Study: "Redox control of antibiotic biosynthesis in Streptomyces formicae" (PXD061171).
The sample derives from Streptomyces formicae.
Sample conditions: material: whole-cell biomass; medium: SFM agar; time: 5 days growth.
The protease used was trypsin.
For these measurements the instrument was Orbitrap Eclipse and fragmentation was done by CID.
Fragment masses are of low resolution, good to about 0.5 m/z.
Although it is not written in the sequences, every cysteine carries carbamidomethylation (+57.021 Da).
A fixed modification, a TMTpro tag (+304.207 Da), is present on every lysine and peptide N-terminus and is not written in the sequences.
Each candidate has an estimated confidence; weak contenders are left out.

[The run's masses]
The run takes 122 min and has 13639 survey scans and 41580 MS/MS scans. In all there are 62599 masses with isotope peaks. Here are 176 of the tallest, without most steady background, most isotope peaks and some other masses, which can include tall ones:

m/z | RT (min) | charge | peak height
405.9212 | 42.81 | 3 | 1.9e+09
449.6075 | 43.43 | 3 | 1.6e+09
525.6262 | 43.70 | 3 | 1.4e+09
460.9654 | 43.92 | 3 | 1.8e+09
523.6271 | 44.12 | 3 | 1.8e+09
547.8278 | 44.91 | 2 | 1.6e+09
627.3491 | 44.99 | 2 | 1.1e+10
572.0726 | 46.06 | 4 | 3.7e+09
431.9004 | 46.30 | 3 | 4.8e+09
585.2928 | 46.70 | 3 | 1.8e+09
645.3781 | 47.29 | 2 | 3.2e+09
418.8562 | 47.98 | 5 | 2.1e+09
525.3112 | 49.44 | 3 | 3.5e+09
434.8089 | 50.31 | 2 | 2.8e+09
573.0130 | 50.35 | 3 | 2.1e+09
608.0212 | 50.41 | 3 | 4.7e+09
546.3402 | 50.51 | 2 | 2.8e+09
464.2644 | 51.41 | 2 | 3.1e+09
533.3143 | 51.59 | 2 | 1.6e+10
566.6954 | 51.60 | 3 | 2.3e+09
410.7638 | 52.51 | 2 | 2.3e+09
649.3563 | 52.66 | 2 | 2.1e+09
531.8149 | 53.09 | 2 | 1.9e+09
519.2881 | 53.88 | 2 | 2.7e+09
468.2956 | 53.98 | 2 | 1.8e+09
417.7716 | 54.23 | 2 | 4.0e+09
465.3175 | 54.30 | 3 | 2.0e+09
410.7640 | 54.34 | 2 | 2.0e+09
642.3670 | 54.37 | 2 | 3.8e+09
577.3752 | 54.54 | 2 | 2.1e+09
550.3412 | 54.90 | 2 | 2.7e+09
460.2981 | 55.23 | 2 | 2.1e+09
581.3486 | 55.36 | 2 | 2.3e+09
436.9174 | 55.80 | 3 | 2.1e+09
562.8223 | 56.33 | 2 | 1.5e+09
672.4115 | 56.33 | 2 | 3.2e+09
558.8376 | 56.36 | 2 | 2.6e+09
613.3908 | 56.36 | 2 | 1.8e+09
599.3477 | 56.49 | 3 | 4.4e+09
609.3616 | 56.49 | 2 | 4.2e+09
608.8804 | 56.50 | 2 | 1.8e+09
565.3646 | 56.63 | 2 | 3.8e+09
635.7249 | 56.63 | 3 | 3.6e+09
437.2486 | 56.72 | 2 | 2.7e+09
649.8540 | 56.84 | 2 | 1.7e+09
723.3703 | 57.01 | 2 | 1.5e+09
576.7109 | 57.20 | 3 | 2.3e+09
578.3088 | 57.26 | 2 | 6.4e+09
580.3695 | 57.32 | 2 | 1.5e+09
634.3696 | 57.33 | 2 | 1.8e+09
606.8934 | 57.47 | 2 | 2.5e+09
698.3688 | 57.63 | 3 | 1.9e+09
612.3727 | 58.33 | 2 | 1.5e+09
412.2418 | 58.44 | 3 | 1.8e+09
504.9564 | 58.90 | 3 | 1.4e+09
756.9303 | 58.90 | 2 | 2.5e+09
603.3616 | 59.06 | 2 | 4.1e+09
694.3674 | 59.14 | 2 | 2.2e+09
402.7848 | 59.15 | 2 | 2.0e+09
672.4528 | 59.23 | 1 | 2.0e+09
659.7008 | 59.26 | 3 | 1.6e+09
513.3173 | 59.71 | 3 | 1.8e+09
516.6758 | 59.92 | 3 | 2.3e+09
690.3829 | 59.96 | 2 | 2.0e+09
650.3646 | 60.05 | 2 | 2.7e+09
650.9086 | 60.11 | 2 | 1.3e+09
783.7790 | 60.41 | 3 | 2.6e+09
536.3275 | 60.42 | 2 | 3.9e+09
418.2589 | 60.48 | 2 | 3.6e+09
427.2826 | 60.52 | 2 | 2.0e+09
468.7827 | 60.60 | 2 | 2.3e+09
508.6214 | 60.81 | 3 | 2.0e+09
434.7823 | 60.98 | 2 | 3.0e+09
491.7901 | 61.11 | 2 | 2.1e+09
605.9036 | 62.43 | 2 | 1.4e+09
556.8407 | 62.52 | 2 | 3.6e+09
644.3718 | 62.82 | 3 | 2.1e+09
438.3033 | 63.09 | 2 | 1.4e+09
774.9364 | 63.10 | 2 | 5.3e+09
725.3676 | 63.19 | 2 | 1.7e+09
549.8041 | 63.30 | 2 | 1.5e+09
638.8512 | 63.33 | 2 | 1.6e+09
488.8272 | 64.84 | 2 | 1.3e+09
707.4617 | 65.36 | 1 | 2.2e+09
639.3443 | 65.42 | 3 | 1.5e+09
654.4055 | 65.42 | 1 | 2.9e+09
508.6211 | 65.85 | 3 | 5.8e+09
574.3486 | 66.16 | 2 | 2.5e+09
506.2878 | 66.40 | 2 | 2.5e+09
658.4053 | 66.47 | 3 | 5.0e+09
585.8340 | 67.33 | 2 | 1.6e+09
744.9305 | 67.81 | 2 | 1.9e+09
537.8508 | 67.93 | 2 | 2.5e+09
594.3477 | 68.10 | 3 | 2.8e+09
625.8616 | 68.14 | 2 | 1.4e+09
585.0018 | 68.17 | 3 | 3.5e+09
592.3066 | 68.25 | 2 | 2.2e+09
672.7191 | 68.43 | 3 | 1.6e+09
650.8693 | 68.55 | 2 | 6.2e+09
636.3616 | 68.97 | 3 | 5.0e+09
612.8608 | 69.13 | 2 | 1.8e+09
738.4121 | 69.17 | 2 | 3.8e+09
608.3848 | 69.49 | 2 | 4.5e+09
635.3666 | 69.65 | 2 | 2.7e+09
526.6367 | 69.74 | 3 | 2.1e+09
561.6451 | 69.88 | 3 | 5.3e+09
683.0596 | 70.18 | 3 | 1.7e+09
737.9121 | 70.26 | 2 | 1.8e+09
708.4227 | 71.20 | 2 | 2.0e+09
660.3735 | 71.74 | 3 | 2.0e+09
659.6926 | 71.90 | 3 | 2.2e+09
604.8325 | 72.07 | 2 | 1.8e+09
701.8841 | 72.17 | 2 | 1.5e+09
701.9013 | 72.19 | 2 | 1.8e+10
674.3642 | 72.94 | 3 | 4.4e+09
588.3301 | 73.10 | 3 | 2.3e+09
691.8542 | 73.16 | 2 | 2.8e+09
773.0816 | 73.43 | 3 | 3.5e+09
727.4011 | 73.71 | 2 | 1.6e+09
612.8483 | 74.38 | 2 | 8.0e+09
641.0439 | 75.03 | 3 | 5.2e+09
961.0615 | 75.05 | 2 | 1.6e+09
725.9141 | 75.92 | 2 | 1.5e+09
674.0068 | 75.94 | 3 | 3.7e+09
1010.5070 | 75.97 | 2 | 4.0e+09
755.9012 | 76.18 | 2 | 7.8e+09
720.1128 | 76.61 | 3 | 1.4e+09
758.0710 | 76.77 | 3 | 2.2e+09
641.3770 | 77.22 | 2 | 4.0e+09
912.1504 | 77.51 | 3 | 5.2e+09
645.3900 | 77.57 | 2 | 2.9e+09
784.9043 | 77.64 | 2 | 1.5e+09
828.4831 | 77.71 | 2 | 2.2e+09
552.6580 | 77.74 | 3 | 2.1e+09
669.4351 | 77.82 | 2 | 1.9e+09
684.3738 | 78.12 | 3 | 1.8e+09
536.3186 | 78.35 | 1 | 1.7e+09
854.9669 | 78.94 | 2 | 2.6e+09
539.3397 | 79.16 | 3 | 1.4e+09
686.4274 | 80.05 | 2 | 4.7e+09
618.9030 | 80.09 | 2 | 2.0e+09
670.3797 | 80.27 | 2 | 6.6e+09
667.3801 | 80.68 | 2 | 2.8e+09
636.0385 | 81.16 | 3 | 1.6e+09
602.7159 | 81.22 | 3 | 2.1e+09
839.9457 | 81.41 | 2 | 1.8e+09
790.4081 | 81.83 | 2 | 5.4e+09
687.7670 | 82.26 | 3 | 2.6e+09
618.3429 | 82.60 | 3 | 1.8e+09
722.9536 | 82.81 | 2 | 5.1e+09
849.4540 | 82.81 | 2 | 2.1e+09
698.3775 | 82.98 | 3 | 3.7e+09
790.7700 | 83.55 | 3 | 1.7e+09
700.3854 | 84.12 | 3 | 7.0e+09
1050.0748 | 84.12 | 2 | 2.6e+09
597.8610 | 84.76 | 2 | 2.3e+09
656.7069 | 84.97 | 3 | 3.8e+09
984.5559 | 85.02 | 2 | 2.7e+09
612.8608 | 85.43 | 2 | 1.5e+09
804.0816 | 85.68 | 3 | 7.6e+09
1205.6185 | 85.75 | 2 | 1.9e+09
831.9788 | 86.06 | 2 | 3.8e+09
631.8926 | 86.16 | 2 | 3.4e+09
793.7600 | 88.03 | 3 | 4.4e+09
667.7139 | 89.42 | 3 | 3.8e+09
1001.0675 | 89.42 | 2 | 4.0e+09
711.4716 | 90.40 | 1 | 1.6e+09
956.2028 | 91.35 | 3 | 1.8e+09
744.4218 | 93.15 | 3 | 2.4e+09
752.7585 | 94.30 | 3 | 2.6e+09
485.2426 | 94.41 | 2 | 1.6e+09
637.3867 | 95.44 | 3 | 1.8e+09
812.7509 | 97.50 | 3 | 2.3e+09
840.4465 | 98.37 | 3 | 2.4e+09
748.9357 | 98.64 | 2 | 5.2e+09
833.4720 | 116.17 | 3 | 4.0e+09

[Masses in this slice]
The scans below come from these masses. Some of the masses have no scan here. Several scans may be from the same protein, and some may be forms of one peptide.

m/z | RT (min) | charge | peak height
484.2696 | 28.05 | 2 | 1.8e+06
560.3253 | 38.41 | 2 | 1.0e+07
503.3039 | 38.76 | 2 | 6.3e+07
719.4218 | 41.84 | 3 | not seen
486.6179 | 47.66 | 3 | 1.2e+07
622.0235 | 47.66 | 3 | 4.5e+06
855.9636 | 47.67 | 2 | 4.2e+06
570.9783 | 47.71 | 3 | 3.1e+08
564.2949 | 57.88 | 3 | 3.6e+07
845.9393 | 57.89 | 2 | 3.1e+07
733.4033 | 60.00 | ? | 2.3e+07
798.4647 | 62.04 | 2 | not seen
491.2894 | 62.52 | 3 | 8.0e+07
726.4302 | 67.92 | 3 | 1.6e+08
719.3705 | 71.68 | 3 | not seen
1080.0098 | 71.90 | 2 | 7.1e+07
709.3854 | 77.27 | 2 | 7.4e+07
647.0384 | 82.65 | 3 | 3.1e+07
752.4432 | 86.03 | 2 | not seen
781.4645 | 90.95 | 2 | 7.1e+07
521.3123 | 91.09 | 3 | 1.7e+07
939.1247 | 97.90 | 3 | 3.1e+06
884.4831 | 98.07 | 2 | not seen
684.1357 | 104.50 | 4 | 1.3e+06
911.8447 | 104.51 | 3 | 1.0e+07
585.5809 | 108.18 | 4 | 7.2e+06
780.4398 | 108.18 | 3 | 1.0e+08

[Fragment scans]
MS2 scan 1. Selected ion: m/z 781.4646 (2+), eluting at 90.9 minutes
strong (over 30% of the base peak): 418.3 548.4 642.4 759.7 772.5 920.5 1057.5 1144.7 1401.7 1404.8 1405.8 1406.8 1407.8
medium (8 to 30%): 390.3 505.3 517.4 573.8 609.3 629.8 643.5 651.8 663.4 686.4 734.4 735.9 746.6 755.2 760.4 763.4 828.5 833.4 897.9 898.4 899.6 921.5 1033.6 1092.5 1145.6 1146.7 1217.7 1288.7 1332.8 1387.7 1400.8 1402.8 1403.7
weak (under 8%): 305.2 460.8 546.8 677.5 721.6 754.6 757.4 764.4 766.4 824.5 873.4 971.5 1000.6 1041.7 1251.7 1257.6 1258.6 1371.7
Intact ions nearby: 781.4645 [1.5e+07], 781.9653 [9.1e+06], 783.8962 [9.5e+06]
Identified fragments:
642.4  y6+
757.4  y7+
828.5  y8+
899.6  y9+
1000.6  y10+
1057.5  y11+
1144.7  y12+
418.3  b1+
505.3  b2+
663.4  b4+
734.4  b5+
920.5  b7+
1033.6  b8+
1146.7  b9+
1217.7  b10+
1288.7  b11+
1387.7  b12+
390.3  a1+
772.5  prec-H2O++
643.5  y6+ M+1
921.5  b7+ M+1
1145.6  y12+ M+1
Best candidate: LSGTAADLLAAVR
Assignment confidence: 0.99
Also possible: none close
Protein: RecD-like DNA helicase YrrC (KY5_1504, A0A291Q4J5)

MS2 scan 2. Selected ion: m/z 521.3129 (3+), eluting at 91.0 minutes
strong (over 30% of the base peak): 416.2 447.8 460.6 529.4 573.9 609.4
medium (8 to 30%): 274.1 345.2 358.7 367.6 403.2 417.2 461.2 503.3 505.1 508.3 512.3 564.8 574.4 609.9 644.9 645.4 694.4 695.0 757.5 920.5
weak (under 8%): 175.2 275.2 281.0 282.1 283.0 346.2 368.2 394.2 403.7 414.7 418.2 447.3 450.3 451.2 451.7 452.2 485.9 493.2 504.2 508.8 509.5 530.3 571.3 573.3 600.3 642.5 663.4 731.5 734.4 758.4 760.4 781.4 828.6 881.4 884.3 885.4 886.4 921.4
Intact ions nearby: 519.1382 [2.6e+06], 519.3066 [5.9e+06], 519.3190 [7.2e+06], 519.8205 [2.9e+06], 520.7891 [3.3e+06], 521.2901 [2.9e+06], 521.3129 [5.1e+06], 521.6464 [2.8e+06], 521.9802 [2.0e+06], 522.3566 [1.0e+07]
Same neutral mass as scan 1, at another charge and at about the same time. Shared peaks include scan 1's b4+, b5+, b7+, y6+, y7+ and y8+.
Identified fragments:
175.2  y1+
274.1  y2+
345.2  y3+
416.2  y4+
529.4  y5+
642.5  y6+
757.5  y7+
828.6  y8+
414.7  y8++
450.3  y9++
663.4  b4+
734.4  b5+
403.2  b6++
920.5  b7+
460.6  b7++
573.9  b9++
609.4  b10++
644.9  b11++
694.4  b12++
512.3  y5-NH3+
508.3  b8-H2O++
417.2  y4+ M+1
530.3  y5+ M+1
758.4  y7+ M+1
921.4  b7+ M+1
Best candidate: LSGTAADLLAAVR
Assignment confidence: 0.99
Also possible: none close
Protein: RecD-like DNA helicase YrrC (KY5_1504, A0A291Q4J5)

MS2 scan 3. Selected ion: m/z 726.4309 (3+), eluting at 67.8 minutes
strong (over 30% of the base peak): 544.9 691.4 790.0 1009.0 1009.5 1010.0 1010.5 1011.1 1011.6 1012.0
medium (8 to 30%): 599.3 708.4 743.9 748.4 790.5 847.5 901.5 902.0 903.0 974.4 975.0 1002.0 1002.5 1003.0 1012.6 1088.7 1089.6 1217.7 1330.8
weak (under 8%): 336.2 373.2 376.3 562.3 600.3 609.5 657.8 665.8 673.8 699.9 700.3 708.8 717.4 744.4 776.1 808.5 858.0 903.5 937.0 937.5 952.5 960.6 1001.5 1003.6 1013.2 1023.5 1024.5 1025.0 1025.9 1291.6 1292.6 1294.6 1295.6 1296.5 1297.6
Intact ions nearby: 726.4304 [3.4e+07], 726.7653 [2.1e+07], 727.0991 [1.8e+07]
Identified fragments:
373.2  y3+
599.3  y5+
1088.7  y7+
544.9  y7++
1217.7  y8+
609.5  y8++
1330.8  y9+
743.9  y11++
808.5  y12++
858.0  y13++
901.5  y14++
376.3  b1+
562.3  b3+
691.4  b4+
748.4  b5+
847.5  b6+
960.6  b7+
1089.6  b8+
790.0  b10++
903.0  b12++
952.5  b13++
1002.0  b14++
Best candidate: ASVEGVIEGKPEVVR
Assignment confidence: 0.99
Also possible: none close
Protein: MoxR-like ATPase (KY5_2074, A0A291Q658)

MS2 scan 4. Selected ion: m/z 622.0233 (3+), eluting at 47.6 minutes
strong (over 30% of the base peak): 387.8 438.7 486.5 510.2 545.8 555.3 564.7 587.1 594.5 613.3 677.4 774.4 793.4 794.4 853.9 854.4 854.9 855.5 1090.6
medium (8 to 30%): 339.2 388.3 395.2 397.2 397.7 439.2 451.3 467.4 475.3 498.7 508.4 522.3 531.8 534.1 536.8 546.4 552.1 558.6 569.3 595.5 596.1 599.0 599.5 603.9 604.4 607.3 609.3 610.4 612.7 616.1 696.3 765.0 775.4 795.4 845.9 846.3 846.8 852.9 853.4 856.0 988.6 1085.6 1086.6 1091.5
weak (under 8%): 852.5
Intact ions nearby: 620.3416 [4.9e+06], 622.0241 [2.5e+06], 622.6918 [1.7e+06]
Identified fragments:
451.3  y1+
677.4  y3+
339.2  y3++
774.4  y4+
387.8  y4++
988.6  y6+
438.7  b4++
1090.6  b6+
545.8  b6++
594.5  b7++
616.1  prec-H2O+++
775.4  y4+ M+1
1091.5  b6+ M+1
Best candidate: HRYDTLPPEK
Assignment confidence: 0.95
Also possible: none close
Protein: D-alanyl-D-alanine carboxypeptidase (KY5_7901, A0A291QMI9)

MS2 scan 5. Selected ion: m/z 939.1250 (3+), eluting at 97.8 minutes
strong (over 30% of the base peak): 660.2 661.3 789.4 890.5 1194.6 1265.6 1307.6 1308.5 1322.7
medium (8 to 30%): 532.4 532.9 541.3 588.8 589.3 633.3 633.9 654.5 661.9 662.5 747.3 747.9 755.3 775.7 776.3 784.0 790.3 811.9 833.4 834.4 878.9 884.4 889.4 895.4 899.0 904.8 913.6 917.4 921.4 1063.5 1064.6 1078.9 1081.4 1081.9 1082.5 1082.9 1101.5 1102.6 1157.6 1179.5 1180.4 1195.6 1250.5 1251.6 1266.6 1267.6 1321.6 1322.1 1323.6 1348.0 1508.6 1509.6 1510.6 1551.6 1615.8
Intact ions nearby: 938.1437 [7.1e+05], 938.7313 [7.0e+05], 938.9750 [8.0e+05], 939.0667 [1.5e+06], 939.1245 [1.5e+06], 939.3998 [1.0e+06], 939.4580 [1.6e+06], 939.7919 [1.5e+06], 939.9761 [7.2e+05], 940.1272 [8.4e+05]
Identified fragments: -
Best candidate: no peptide assigned

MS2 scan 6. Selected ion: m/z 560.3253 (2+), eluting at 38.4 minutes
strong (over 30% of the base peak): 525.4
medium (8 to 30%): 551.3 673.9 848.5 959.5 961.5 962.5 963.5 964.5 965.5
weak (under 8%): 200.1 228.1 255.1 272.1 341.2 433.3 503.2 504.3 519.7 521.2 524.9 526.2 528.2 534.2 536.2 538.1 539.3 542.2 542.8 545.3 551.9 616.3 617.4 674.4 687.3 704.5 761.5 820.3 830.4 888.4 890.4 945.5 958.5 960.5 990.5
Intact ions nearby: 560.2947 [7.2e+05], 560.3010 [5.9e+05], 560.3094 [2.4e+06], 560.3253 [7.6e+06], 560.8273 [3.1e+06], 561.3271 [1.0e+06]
Identified fragments:
272.1  y2+
433.3  b1+
504.3  b2+
617.4  b3+
704.5  b4+
761.5  b5+
848.5  b6+
945.5  b7+
255.1  y2-NH3+
551.3  prec-H2O++
Best candidate: QALSGSPR
Assignment confidence: 0.99
Also possible: none close
Protein: Ribose operon repressor (KY5_2243, A0A291Q6A6)

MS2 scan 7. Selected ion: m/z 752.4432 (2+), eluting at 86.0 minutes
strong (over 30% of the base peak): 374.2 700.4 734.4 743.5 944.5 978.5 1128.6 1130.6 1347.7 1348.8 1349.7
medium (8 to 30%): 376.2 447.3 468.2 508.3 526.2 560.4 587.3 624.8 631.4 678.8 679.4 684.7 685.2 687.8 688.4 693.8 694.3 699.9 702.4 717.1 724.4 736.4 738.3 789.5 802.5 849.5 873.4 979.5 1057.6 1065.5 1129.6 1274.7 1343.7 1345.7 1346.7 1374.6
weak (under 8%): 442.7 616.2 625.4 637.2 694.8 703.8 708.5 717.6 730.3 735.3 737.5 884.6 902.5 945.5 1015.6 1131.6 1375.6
Identified fragments:
374.2  y4+
802.5  y8+
873.4  y9+
944.5  y10+
1057.6  y11+
1128.6  y12+
376.2  b1+
447.3  b2+
560.4  b3+
631.4  b4+
702.4  b5+
789.5  b6+
902.5  b7+
1015.6  b8+
1130.6  b9+
884.6  b7-H2O+
743.5  prec-H2O++
945.5  y10+ M+1
1129.6  y12+ M+1
1131.6  b9+ M+1
Best candidate: AAIAASLLDAAGR
Assignment confidence: 0.99
Also possible: none close
Protein: Metallo-beta-lactamase family protein (KY5_8079, A0A291QNF4)

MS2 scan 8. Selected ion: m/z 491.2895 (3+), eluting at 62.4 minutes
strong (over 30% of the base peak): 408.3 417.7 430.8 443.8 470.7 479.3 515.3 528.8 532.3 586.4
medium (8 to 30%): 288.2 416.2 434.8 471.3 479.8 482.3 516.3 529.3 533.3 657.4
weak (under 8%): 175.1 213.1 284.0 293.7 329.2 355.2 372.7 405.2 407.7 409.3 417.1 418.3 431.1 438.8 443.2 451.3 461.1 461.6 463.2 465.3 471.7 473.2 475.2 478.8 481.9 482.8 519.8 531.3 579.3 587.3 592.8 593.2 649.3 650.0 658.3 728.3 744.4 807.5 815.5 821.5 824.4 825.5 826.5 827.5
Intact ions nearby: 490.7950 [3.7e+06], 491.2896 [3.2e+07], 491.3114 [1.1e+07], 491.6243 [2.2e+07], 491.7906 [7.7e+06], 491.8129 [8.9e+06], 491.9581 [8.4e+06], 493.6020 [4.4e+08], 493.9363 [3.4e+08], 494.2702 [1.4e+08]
Identified fragments:
175.1  y1+
515.3  y5+
586.4  y6+
293.7  y6++
657.4  y7+
470.7  y10++
532.3  b3+
815.5  b6+
408.3  b6++
443.8  b7++
479.3  b8++
434.8  b7-H2O++
516.3  y5+ M+1
533.3  b3+ M+1
587.3  y6+ M+1
658.3  y7+ M+1
Best candidate: VAGLLGAAEGPGR
Assignment confidence: 0.35
Also possible: VAGLLAGAEGPGR [0.15]

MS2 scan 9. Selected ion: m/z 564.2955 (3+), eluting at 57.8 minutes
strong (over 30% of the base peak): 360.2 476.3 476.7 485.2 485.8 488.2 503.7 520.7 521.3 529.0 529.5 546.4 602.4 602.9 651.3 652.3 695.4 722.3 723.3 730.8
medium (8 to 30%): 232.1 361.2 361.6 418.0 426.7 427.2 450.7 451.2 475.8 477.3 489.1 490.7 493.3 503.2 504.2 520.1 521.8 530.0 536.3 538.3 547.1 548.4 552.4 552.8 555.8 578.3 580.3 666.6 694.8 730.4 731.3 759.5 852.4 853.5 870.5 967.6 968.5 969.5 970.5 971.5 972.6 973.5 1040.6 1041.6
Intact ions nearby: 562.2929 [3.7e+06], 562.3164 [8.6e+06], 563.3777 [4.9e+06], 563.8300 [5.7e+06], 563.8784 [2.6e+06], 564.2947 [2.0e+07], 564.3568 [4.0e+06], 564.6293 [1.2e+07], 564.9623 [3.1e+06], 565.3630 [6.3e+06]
Identified fragments:
232.1  y2+
360.2  y4+
488.2  y5+
651.3  y6+
722.3  y7+
361.6  y7++
555.8  y11++
870.5  b5+
969.5  b6+
485.2  b6++
1040.6  b7+
521.3  b7++
602.4  b8++
666.6  b9++
694.8  b10++
730.8  b11++
852.4  b5-H2O+
476.3  b6-H2O++
361.2  y4+ M+1
489.1  y5+ M+1
Best candidate: YIDSSVAYQGAGR
Assignment confidence: 0.99
Also possible: none close
Protein: Thymidylate kinase (tmk, A0A291QD58)

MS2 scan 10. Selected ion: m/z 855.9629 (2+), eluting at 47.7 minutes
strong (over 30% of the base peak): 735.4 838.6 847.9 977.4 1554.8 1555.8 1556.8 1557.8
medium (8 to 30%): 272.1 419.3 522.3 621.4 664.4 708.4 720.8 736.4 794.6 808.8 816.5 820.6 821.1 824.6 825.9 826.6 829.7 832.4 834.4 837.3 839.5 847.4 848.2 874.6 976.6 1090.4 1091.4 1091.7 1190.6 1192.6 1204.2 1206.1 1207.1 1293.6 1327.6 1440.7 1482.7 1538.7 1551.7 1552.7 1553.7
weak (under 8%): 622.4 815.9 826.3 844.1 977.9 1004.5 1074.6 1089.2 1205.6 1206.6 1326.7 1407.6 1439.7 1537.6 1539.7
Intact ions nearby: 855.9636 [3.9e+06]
Identified fragments:
272.1  y2+
522.3  y4+
708.4  y6+
976.6  y9+
419.3  b1+
735.4  b4+
832.4  b5+
1326.7  b10+
1439.7  b11+
621.4  y5+ or b3+
1090.4  b8+ or y10+
847.9  prec-NH3++
Best candidate: NTTNPGNSVHLPR
Assignment confidence: 0.85
Also possible: none close
Protein: D-alanyl-D-alanine carboxypeptidase (KY5_7901, A0A291QMI9)

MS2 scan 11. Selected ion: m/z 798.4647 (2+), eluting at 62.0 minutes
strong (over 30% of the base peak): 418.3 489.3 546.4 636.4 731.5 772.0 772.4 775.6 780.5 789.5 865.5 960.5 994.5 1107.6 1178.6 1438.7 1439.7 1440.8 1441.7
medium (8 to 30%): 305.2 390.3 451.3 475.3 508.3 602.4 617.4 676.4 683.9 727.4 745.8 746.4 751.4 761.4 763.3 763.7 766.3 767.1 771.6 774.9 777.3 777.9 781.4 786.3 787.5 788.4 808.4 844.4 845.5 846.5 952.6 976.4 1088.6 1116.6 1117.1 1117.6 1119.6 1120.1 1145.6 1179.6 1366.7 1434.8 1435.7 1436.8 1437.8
Identified fragments:
451.3  y1+
508.3  y2+
636.4  y4+
751.4  y5+
808.4  y6+
865.5  y7+
994.5  y8+
1107.6  y9+
1178.6  y10+
418.3  b1+
489.3  b2+
602.4  b3+
731.5  b4+
845.5  b6+
960.5  b7+
1088.6  b9+
1145.6  b10+
976.4  y8-H2O+
390.3  a1+
789.5  prec-H2O++
846.5  b6+ M+1
1179.6  y10+ M+1
Best candidate: IALEGGDGAGK
Assignment confidence: 0.99
Also possible: none close
Protein: Thymidylate kinase (tmk, A0A291QD58)

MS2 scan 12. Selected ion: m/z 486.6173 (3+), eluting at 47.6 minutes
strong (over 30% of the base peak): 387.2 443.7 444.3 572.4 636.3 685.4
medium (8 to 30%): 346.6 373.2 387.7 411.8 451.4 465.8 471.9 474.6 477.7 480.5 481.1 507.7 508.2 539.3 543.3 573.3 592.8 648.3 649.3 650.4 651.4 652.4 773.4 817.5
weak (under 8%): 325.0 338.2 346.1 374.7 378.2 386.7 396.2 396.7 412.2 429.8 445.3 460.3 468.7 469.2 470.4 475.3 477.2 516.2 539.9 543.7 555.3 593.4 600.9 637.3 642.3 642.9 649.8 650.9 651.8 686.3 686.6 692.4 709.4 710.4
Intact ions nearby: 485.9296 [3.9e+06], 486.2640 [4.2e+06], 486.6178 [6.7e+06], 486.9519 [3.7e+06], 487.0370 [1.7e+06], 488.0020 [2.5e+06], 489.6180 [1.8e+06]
Identified fragments:
373.2  y3+
444.3  y4+
572.4  y5+
685.4  y6+
411.8  y7++
636.3  b3+
773.4  b4+
387.2  b4++
443.7  b5++
507.7  b6++
543.3  b7++
592.8  b8++
445.3  y4+ M+1
573.3  y5+ M+1
637.3  b3+ M+1
686.3  y6+ M+1
Best candidate: TTEHLQAVVR
Assignment confidence: 0.99
Also possible: none close
Protein: Thymidylate kinase (tmk, A0A291QD58)

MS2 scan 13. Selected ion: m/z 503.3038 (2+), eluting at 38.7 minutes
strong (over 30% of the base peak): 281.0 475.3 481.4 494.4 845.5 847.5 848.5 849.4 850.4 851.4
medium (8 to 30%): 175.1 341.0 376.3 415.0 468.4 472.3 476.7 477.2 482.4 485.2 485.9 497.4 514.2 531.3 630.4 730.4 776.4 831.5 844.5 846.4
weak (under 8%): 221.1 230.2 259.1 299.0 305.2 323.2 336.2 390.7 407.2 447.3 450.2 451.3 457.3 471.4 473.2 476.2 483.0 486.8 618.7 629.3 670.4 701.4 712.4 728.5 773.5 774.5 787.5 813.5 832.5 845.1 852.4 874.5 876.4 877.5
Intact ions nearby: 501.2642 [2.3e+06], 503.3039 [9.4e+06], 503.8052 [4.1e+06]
Identified fragments:
175.1  y1+
531.3  y5+
630.4  y6+
376.3  b1+
475.3  b2+
629.3  b4+
730.4  b5+
831.5  b6+
259.1  y2-NH3+
514.2  y5-NH3+
457.3  b2-H2O+
712.4  b5-H2O+
813.5  b6-H2O+
447.3  a2+
494.4  prec-H2O++
476.2  b2+ M+1
832.5  b6+ M+1
Best candidate: AVPGTTR
Assignment confidence: 0.70
Also possible: none close

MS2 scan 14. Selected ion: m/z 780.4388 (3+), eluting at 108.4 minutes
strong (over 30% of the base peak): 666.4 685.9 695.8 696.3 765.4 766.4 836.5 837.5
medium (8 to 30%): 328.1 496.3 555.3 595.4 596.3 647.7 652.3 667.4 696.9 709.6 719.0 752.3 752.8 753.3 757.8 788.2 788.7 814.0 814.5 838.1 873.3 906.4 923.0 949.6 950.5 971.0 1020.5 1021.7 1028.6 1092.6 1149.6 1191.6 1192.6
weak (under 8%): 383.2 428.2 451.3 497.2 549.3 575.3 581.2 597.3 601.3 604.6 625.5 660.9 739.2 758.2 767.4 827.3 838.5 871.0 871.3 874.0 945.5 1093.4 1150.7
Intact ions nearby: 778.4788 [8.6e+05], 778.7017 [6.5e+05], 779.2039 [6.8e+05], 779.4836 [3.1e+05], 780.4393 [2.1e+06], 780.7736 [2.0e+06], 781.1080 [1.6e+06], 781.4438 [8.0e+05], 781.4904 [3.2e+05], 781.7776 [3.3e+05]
Identified fragments:
496.3  y4+
595.4  y5+
666.4  y6+
836.5  y8+
949.6  y9+
1020.5  y10+
575.3  y11++
652.3  b3+
1092.6  b7+
1191.6  b8+
596.3  b8++
696.3  b10++
752.3  b11++
871.0  y17-H2O++
765.4  y7+ or b4+
788.2  y15++ or b12++
667.4  y6+ M+1
1192.6  b8+ M+1
Best candidate: EFALPDDVQALAVAVLAHR
Assignment confidence: 0.99
Also possible: none close
Protein: MoxR-like ATPase (KY5_2074, A0A291Q658)

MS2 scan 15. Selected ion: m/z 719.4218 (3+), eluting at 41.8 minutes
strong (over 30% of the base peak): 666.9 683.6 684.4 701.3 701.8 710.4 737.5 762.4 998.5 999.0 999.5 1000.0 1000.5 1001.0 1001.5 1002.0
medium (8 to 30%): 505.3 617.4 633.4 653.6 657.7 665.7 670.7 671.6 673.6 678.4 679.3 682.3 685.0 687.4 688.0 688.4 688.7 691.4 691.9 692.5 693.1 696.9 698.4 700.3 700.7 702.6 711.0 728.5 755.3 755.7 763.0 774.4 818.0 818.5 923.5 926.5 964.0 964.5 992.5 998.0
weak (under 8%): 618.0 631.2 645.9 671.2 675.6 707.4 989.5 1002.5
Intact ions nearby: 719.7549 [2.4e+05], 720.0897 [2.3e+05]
Identified fragments:
737.5  y4+
923.5  y6+
678.4  y7++
762.4  y9++
505.3  b2+
633.4  b3+
617.4  b6++
645.9  b7++
710.4  b8++
774.4  b9++
Best candidate: AEQPAKGEQSAK
Assignment confidence: 0.99
Also possible: none close
Protein: Thymidylate kinase (tmk, A0A291QD58)

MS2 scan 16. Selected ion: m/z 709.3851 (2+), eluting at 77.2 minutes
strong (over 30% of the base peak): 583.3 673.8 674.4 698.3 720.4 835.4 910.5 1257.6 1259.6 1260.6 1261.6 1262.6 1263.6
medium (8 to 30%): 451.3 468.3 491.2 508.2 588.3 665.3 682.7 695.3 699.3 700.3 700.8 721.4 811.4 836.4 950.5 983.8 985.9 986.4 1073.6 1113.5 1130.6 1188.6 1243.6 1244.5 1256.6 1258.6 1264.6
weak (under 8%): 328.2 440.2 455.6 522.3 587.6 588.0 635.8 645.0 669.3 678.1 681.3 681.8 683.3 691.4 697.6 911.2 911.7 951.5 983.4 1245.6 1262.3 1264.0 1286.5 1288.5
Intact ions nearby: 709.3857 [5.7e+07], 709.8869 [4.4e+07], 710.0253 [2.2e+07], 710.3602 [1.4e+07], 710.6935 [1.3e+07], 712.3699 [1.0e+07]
Identified fragments:
508.2  y4+
720.4  y6+
835.4  y7+
950.5  y8+
468.3  b1+
583.3  b2+
698.3  b3+
811.4  b4+
910.5  b5+
1073.6  b6+
1130.6  b7+
1243.6  b8+
328.2  y3-NH3+
491.2  y4-NH3+
681.3  b3-NH3+
440.2  a1+
700.3  prec-H2O++
699.3  b3+ M+1
721.4  y6+ M+1
836.4  y7+ M+1
951.5  y8+ M+1
1244.5  b8+ M+1
Best candidate: YDDLVYGLR
Assignment confidence: 0.99
Also possible: none close
Protein: O-phosphoserine sulfhydrylase (KY5_3048c, A0A291Q970)

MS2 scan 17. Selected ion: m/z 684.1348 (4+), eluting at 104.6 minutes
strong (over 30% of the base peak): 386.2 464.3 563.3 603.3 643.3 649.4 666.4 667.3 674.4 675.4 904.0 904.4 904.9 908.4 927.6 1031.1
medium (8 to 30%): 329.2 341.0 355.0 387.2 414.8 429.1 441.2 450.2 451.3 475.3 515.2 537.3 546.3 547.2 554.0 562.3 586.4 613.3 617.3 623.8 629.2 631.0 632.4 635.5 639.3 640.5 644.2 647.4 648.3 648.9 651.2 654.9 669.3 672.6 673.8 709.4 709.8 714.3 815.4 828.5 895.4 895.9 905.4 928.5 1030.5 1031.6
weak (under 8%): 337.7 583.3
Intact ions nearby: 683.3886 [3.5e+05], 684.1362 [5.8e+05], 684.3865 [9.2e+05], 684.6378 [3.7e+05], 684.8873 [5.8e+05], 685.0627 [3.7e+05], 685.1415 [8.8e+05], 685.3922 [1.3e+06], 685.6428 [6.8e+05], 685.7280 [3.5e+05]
Identified fragments:
329.2  y3+
386.2  y4+
515.2  y5+
643.3  y7+
714.3  y8+
904.4  y20++
1031.1  y23++
475.3  b2+
603.3  b3+
674.4  b4+
337.7  b4++
828.5  b6+
927.6  b7+
586.4  y6+ or b3-NH3+
387.2  y4+ M+1
644.2  y7+ M+1
675.4  b4+ M+1
928.5  b7+ M+1
Best candidate: VAQAPGVPEAAAVTVAGLLAGAEGPGR
Assignment confidence: 0.90
Also possible: none close
Protein: RecD-like DNA helicase YrrC (KY5_1504, A0A291Q4J5)

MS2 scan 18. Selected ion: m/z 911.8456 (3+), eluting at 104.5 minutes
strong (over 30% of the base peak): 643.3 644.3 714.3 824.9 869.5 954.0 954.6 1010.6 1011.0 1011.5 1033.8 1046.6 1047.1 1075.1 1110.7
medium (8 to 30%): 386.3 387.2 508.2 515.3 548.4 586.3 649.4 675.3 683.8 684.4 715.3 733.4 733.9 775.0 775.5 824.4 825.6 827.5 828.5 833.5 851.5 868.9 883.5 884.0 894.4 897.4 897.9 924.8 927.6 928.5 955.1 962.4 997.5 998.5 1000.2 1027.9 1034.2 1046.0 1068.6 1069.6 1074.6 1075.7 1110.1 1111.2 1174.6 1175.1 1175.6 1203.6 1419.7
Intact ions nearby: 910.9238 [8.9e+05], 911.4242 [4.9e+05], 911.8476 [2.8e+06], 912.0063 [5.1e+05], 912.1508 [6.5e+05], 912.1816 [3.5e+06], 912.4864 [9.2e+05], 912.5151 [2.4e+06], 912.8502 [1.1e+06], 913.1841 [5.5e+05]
The same neutral mass as scan 17, in a different charge state and at about the same time. The peaks in common include scan 17's b7+, y4+, y5+, y7+ and y8+.
Identified fragments:
386.3  y4+
515.3  y5+
586.3  y6+
643.3  y7+
714.3  y8+
827.5  y9+
997.5  y11+
1068.6  y12+
684.4  y15++
927.6  b7+
733.4  b13++
833.5  b15++
869.5  b16++
897.9  b17++
1011.0  b19++
1046.6  b20++
1075.1  b21++
1110.1  b22++
1175.1  b23++
1203.6  b24++
775.0  b14-H2O++
387.2  y4+ M+1
644.3  y7+ M+1
715.3  y8+ M+1
928.5  b7+ M+1
998.5  y11+ M+1
Best candidate: VAQAPGVPEAAAVTVAGLLAGAEGPGR
Assignment confidence: 0.90
Also possible: none close
Protein: RecD-like DNA helicase YrrC (KY5_1504, A0A291Q4J5)

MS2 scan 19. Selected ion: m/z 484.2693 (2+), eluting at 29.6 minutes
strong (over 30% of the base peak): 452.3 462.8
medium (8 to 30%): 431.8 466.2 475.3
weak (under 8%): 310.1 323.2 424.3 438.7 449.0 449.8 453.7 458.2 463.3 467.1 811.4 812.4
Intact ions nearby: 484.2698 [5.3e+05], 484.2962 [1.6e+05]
Identified fragments: -
Best candidate: none found

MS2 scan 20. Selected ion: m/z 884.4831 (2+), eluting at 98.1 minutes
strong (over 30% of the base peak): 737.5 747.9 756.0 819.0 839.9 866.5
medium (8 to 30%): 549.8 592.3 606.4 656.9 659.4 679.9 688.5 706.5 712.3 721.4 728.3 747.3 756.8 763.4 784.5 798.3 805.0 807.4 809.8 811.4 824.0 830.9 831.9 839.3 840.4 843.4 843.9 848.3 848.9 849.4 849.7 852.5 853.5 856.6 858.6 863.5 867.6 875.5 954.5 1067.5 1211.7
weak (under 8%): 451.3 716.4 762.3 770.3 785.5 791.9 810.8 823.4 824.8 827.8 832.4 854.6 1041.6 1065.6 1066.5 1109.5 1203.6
Identified fragments:
1109.5  y10+
659.4  b3+
716.4  b4+
853.5  b5+
954.5  b6+
1041.6  b7+
1211.7  b9+
737.5  b11++
819.0  b12++
688.5  a4+
875.5  prec-H2O++
854.6  b5+ M+1
Best candidate: QLLGHTSGLFDYL
Assignment confidence: 0.99
Also possible: none close
Protein: D-alanyl-D-alanine carboxypeptidase (KY5_7901, A0A291QMI9)

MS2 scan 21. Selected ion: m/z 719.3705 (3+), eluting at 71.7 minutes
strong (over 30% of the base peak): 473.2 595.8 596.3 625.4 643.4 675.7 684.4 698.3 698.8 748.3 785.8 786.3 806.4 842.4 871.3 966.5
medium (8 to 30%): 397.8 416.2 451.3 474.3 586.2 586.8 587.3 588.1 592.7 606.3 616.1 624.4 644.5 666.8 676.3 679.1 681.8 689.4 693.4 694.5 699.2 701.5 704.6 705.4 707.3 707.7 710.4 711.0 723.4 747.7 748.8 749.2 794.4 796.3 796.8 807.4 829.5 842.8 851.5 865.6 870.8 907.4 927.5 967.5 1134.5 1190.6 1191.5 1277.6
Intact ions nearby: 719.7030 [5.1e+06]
Identified fragments:
416.2  y3+
473.2  y4+
586.2  y5+
643.4  y6+
806.4  y7+
907.4  y8+
1190.6  y11+
595.8  y11++
681.8  y13++
624.4  b3+
723.4  b4+
794.4  b5+
851.5  b6+
966.5  b7+
675.7  b11++
785.8  b13++
842.4  b14++
871.3  b15++
927.5  b16++
606.3  b3-H2O+
705.4  b4-H2O+
666.8  b11-H2O++
748.3  b12-H2O++
596.3  a3+
625.4  b10++ or y6-H2O+
474.3  y4+ M+1
644.5  y6+ M+1
807.4  y7+ M+1
967.5  b7+ M+1
1191.5  y11+ M+1
Best candidate: TMSVAGDPDATYGLGLQR
Assignment confidence: 0.99
Also possible: none close
Protein: D-alanyl-D-alanine carboxypeptidase (KY5_7901, A0A291QMI9)

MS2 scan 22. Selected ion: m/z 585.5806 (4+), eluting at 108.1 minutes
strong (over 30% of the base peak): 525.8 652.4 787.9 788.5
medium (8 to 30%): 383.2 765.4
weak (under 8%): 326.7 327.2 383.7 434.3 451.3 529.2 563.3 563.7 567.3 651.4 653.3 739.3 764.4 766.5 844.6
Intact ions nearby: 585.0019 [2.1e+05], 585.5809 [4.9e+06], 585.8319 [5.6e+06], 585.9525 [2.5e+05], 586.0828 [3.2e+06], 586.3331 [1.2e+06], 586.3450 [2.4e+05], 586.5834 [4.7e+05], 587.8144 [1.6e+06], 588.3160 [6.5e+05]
Identified fragments:
383.2  y3+
525.8  y15+++
434.3  b1+
652.4  b3+
326.7  b3++
651.4  b9-H2O++
765.4  y7+ or b4+
787.9  y15++ or b12++
653.3  b3+ M+1
Best candidate: EFALPDDVQALAVAVLAHR
Assignment confidence: 0.90
Also possible: none close
Protein: MoxR-like ATPase (KY5_2074, A0A291Q658)

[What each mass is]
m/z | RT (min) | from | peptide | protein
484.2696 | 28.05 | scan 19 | unknown | -
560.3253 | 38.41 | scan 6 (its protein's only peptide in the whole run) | QALSGSPR | Ribose operon repressor (A0A291Q6A6) (rests on one peptide)
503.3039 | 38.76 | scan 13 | AVPGTTR (uncertain) | -
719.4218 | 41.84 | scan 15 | AEQPAKGEQSAK | tmk
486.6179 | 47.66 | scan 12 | TTEHLQAVVR | tmk
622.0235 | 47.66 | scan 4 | HRYDTLPPEK | D-alanyl-D-alanine carboxypeptidase (A0A291QMI9)
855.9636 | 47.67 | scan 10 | NTTNPGNSVHLPR | D-alanyl-D-alanine carboxypeptidase (A0A291QMI9)
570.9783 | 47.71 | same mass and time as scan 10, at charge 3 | NTTNPGNSVHLPR | D-alanyl-D-alanine carboxypeptidase (A0A291QMI9)
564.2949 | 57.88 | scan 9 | YIDSSVAYQGAGR | tmk
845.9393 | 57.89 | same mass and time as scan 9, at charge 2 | YIDSSVAYQGAGR | tmk
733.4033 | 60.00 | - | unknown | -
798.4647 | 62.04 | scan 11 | IALEGGDGAGK | tmk
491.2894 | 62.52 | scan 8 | VAGLLGAAEGPGR (only a guess) | -
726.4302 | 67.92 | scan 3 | ASVEGVIEGKPEVVR | MoxR-like ATPase (A0A291Q658)
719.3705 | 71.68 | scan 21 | TMSVAGDPDATYGLGLQR | D-alanyl-D-alanine carboxypeptidase (A0A291QMI9)
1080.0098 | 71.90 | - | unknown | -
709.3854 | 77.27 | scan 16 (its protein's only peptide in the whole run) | YDDLVYGLR | O-phosphoserine sulfhydrylase (A0A291Q970) (rests on one peptide)
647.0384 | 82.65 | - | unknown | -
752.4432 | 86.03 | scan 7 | AAIAASLLDAAGR | Metallo-beta-lactamase family protein (A0A291QNF4)
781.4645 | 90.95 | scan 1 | LSGTAADLLAAVR | RecD-like DNA helicase YrrC (A0A291Q4J5)
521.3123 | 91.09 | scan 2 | LSGTAADLLAAVR | RecD-like DNA helicase YrrC (A0A291Q4J5)
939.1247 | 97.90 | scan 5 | unknown | -
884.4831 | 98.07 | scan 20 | QLLGHTSGLFDYL | D-alanyl-D-alanine carboxypeptidase (A0A291QMI9)
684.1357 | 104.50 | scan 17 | VAQAPGVPEAAAVTVAGLLAGAEGPGR | RecD-like DNA helicase YrrC (A0A291Q4J5)
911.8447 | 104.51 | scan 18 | VAQAPGVPEAAAVTVAGLLAGAEGPGR | RecD-like DNA helicase YrrC (A0A291Q4J5)
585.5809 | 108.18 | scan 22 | EFALPDDVQALAVAVLAHR | MoxR-like ATPase (A0A291Q658)
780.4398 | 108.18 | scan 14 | EFALPDDVQALAVAVLAHR | MoxR-like ATPase (A0A291Q658)

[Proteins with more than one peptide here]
- Scans 1, 2, 17 and 18: 2 peptides of RecD-like DNA helicase YrrC (KY5_1504, A0A291Q4J5). These scans cover residues 91-103 and 407-433 of its 734 residues.
- Scans 3, 14 and 22: 2 peptides of MoxR-like ATPase (KY5_2074, A0A291Q658). These scans cover residues 22-36 and 273-291 of its 339 residues.
- Scans 4, 10, 20 and 21: 4 peptides of D-alanyl-D-alanine carboxypeptidase (KY5_7901, A0A291QMI9). These scans cover residues 142-154, 172-181, 237-249 and 313-330 of its 387 residues.
- Scans 9, 11, 12 and 15: 4 peptides of Thymidylate kinase (tmk, A0A291QD58). These scans cover residues 414-423, 512-522, 603-615 and 904-915 of its 1074 residues.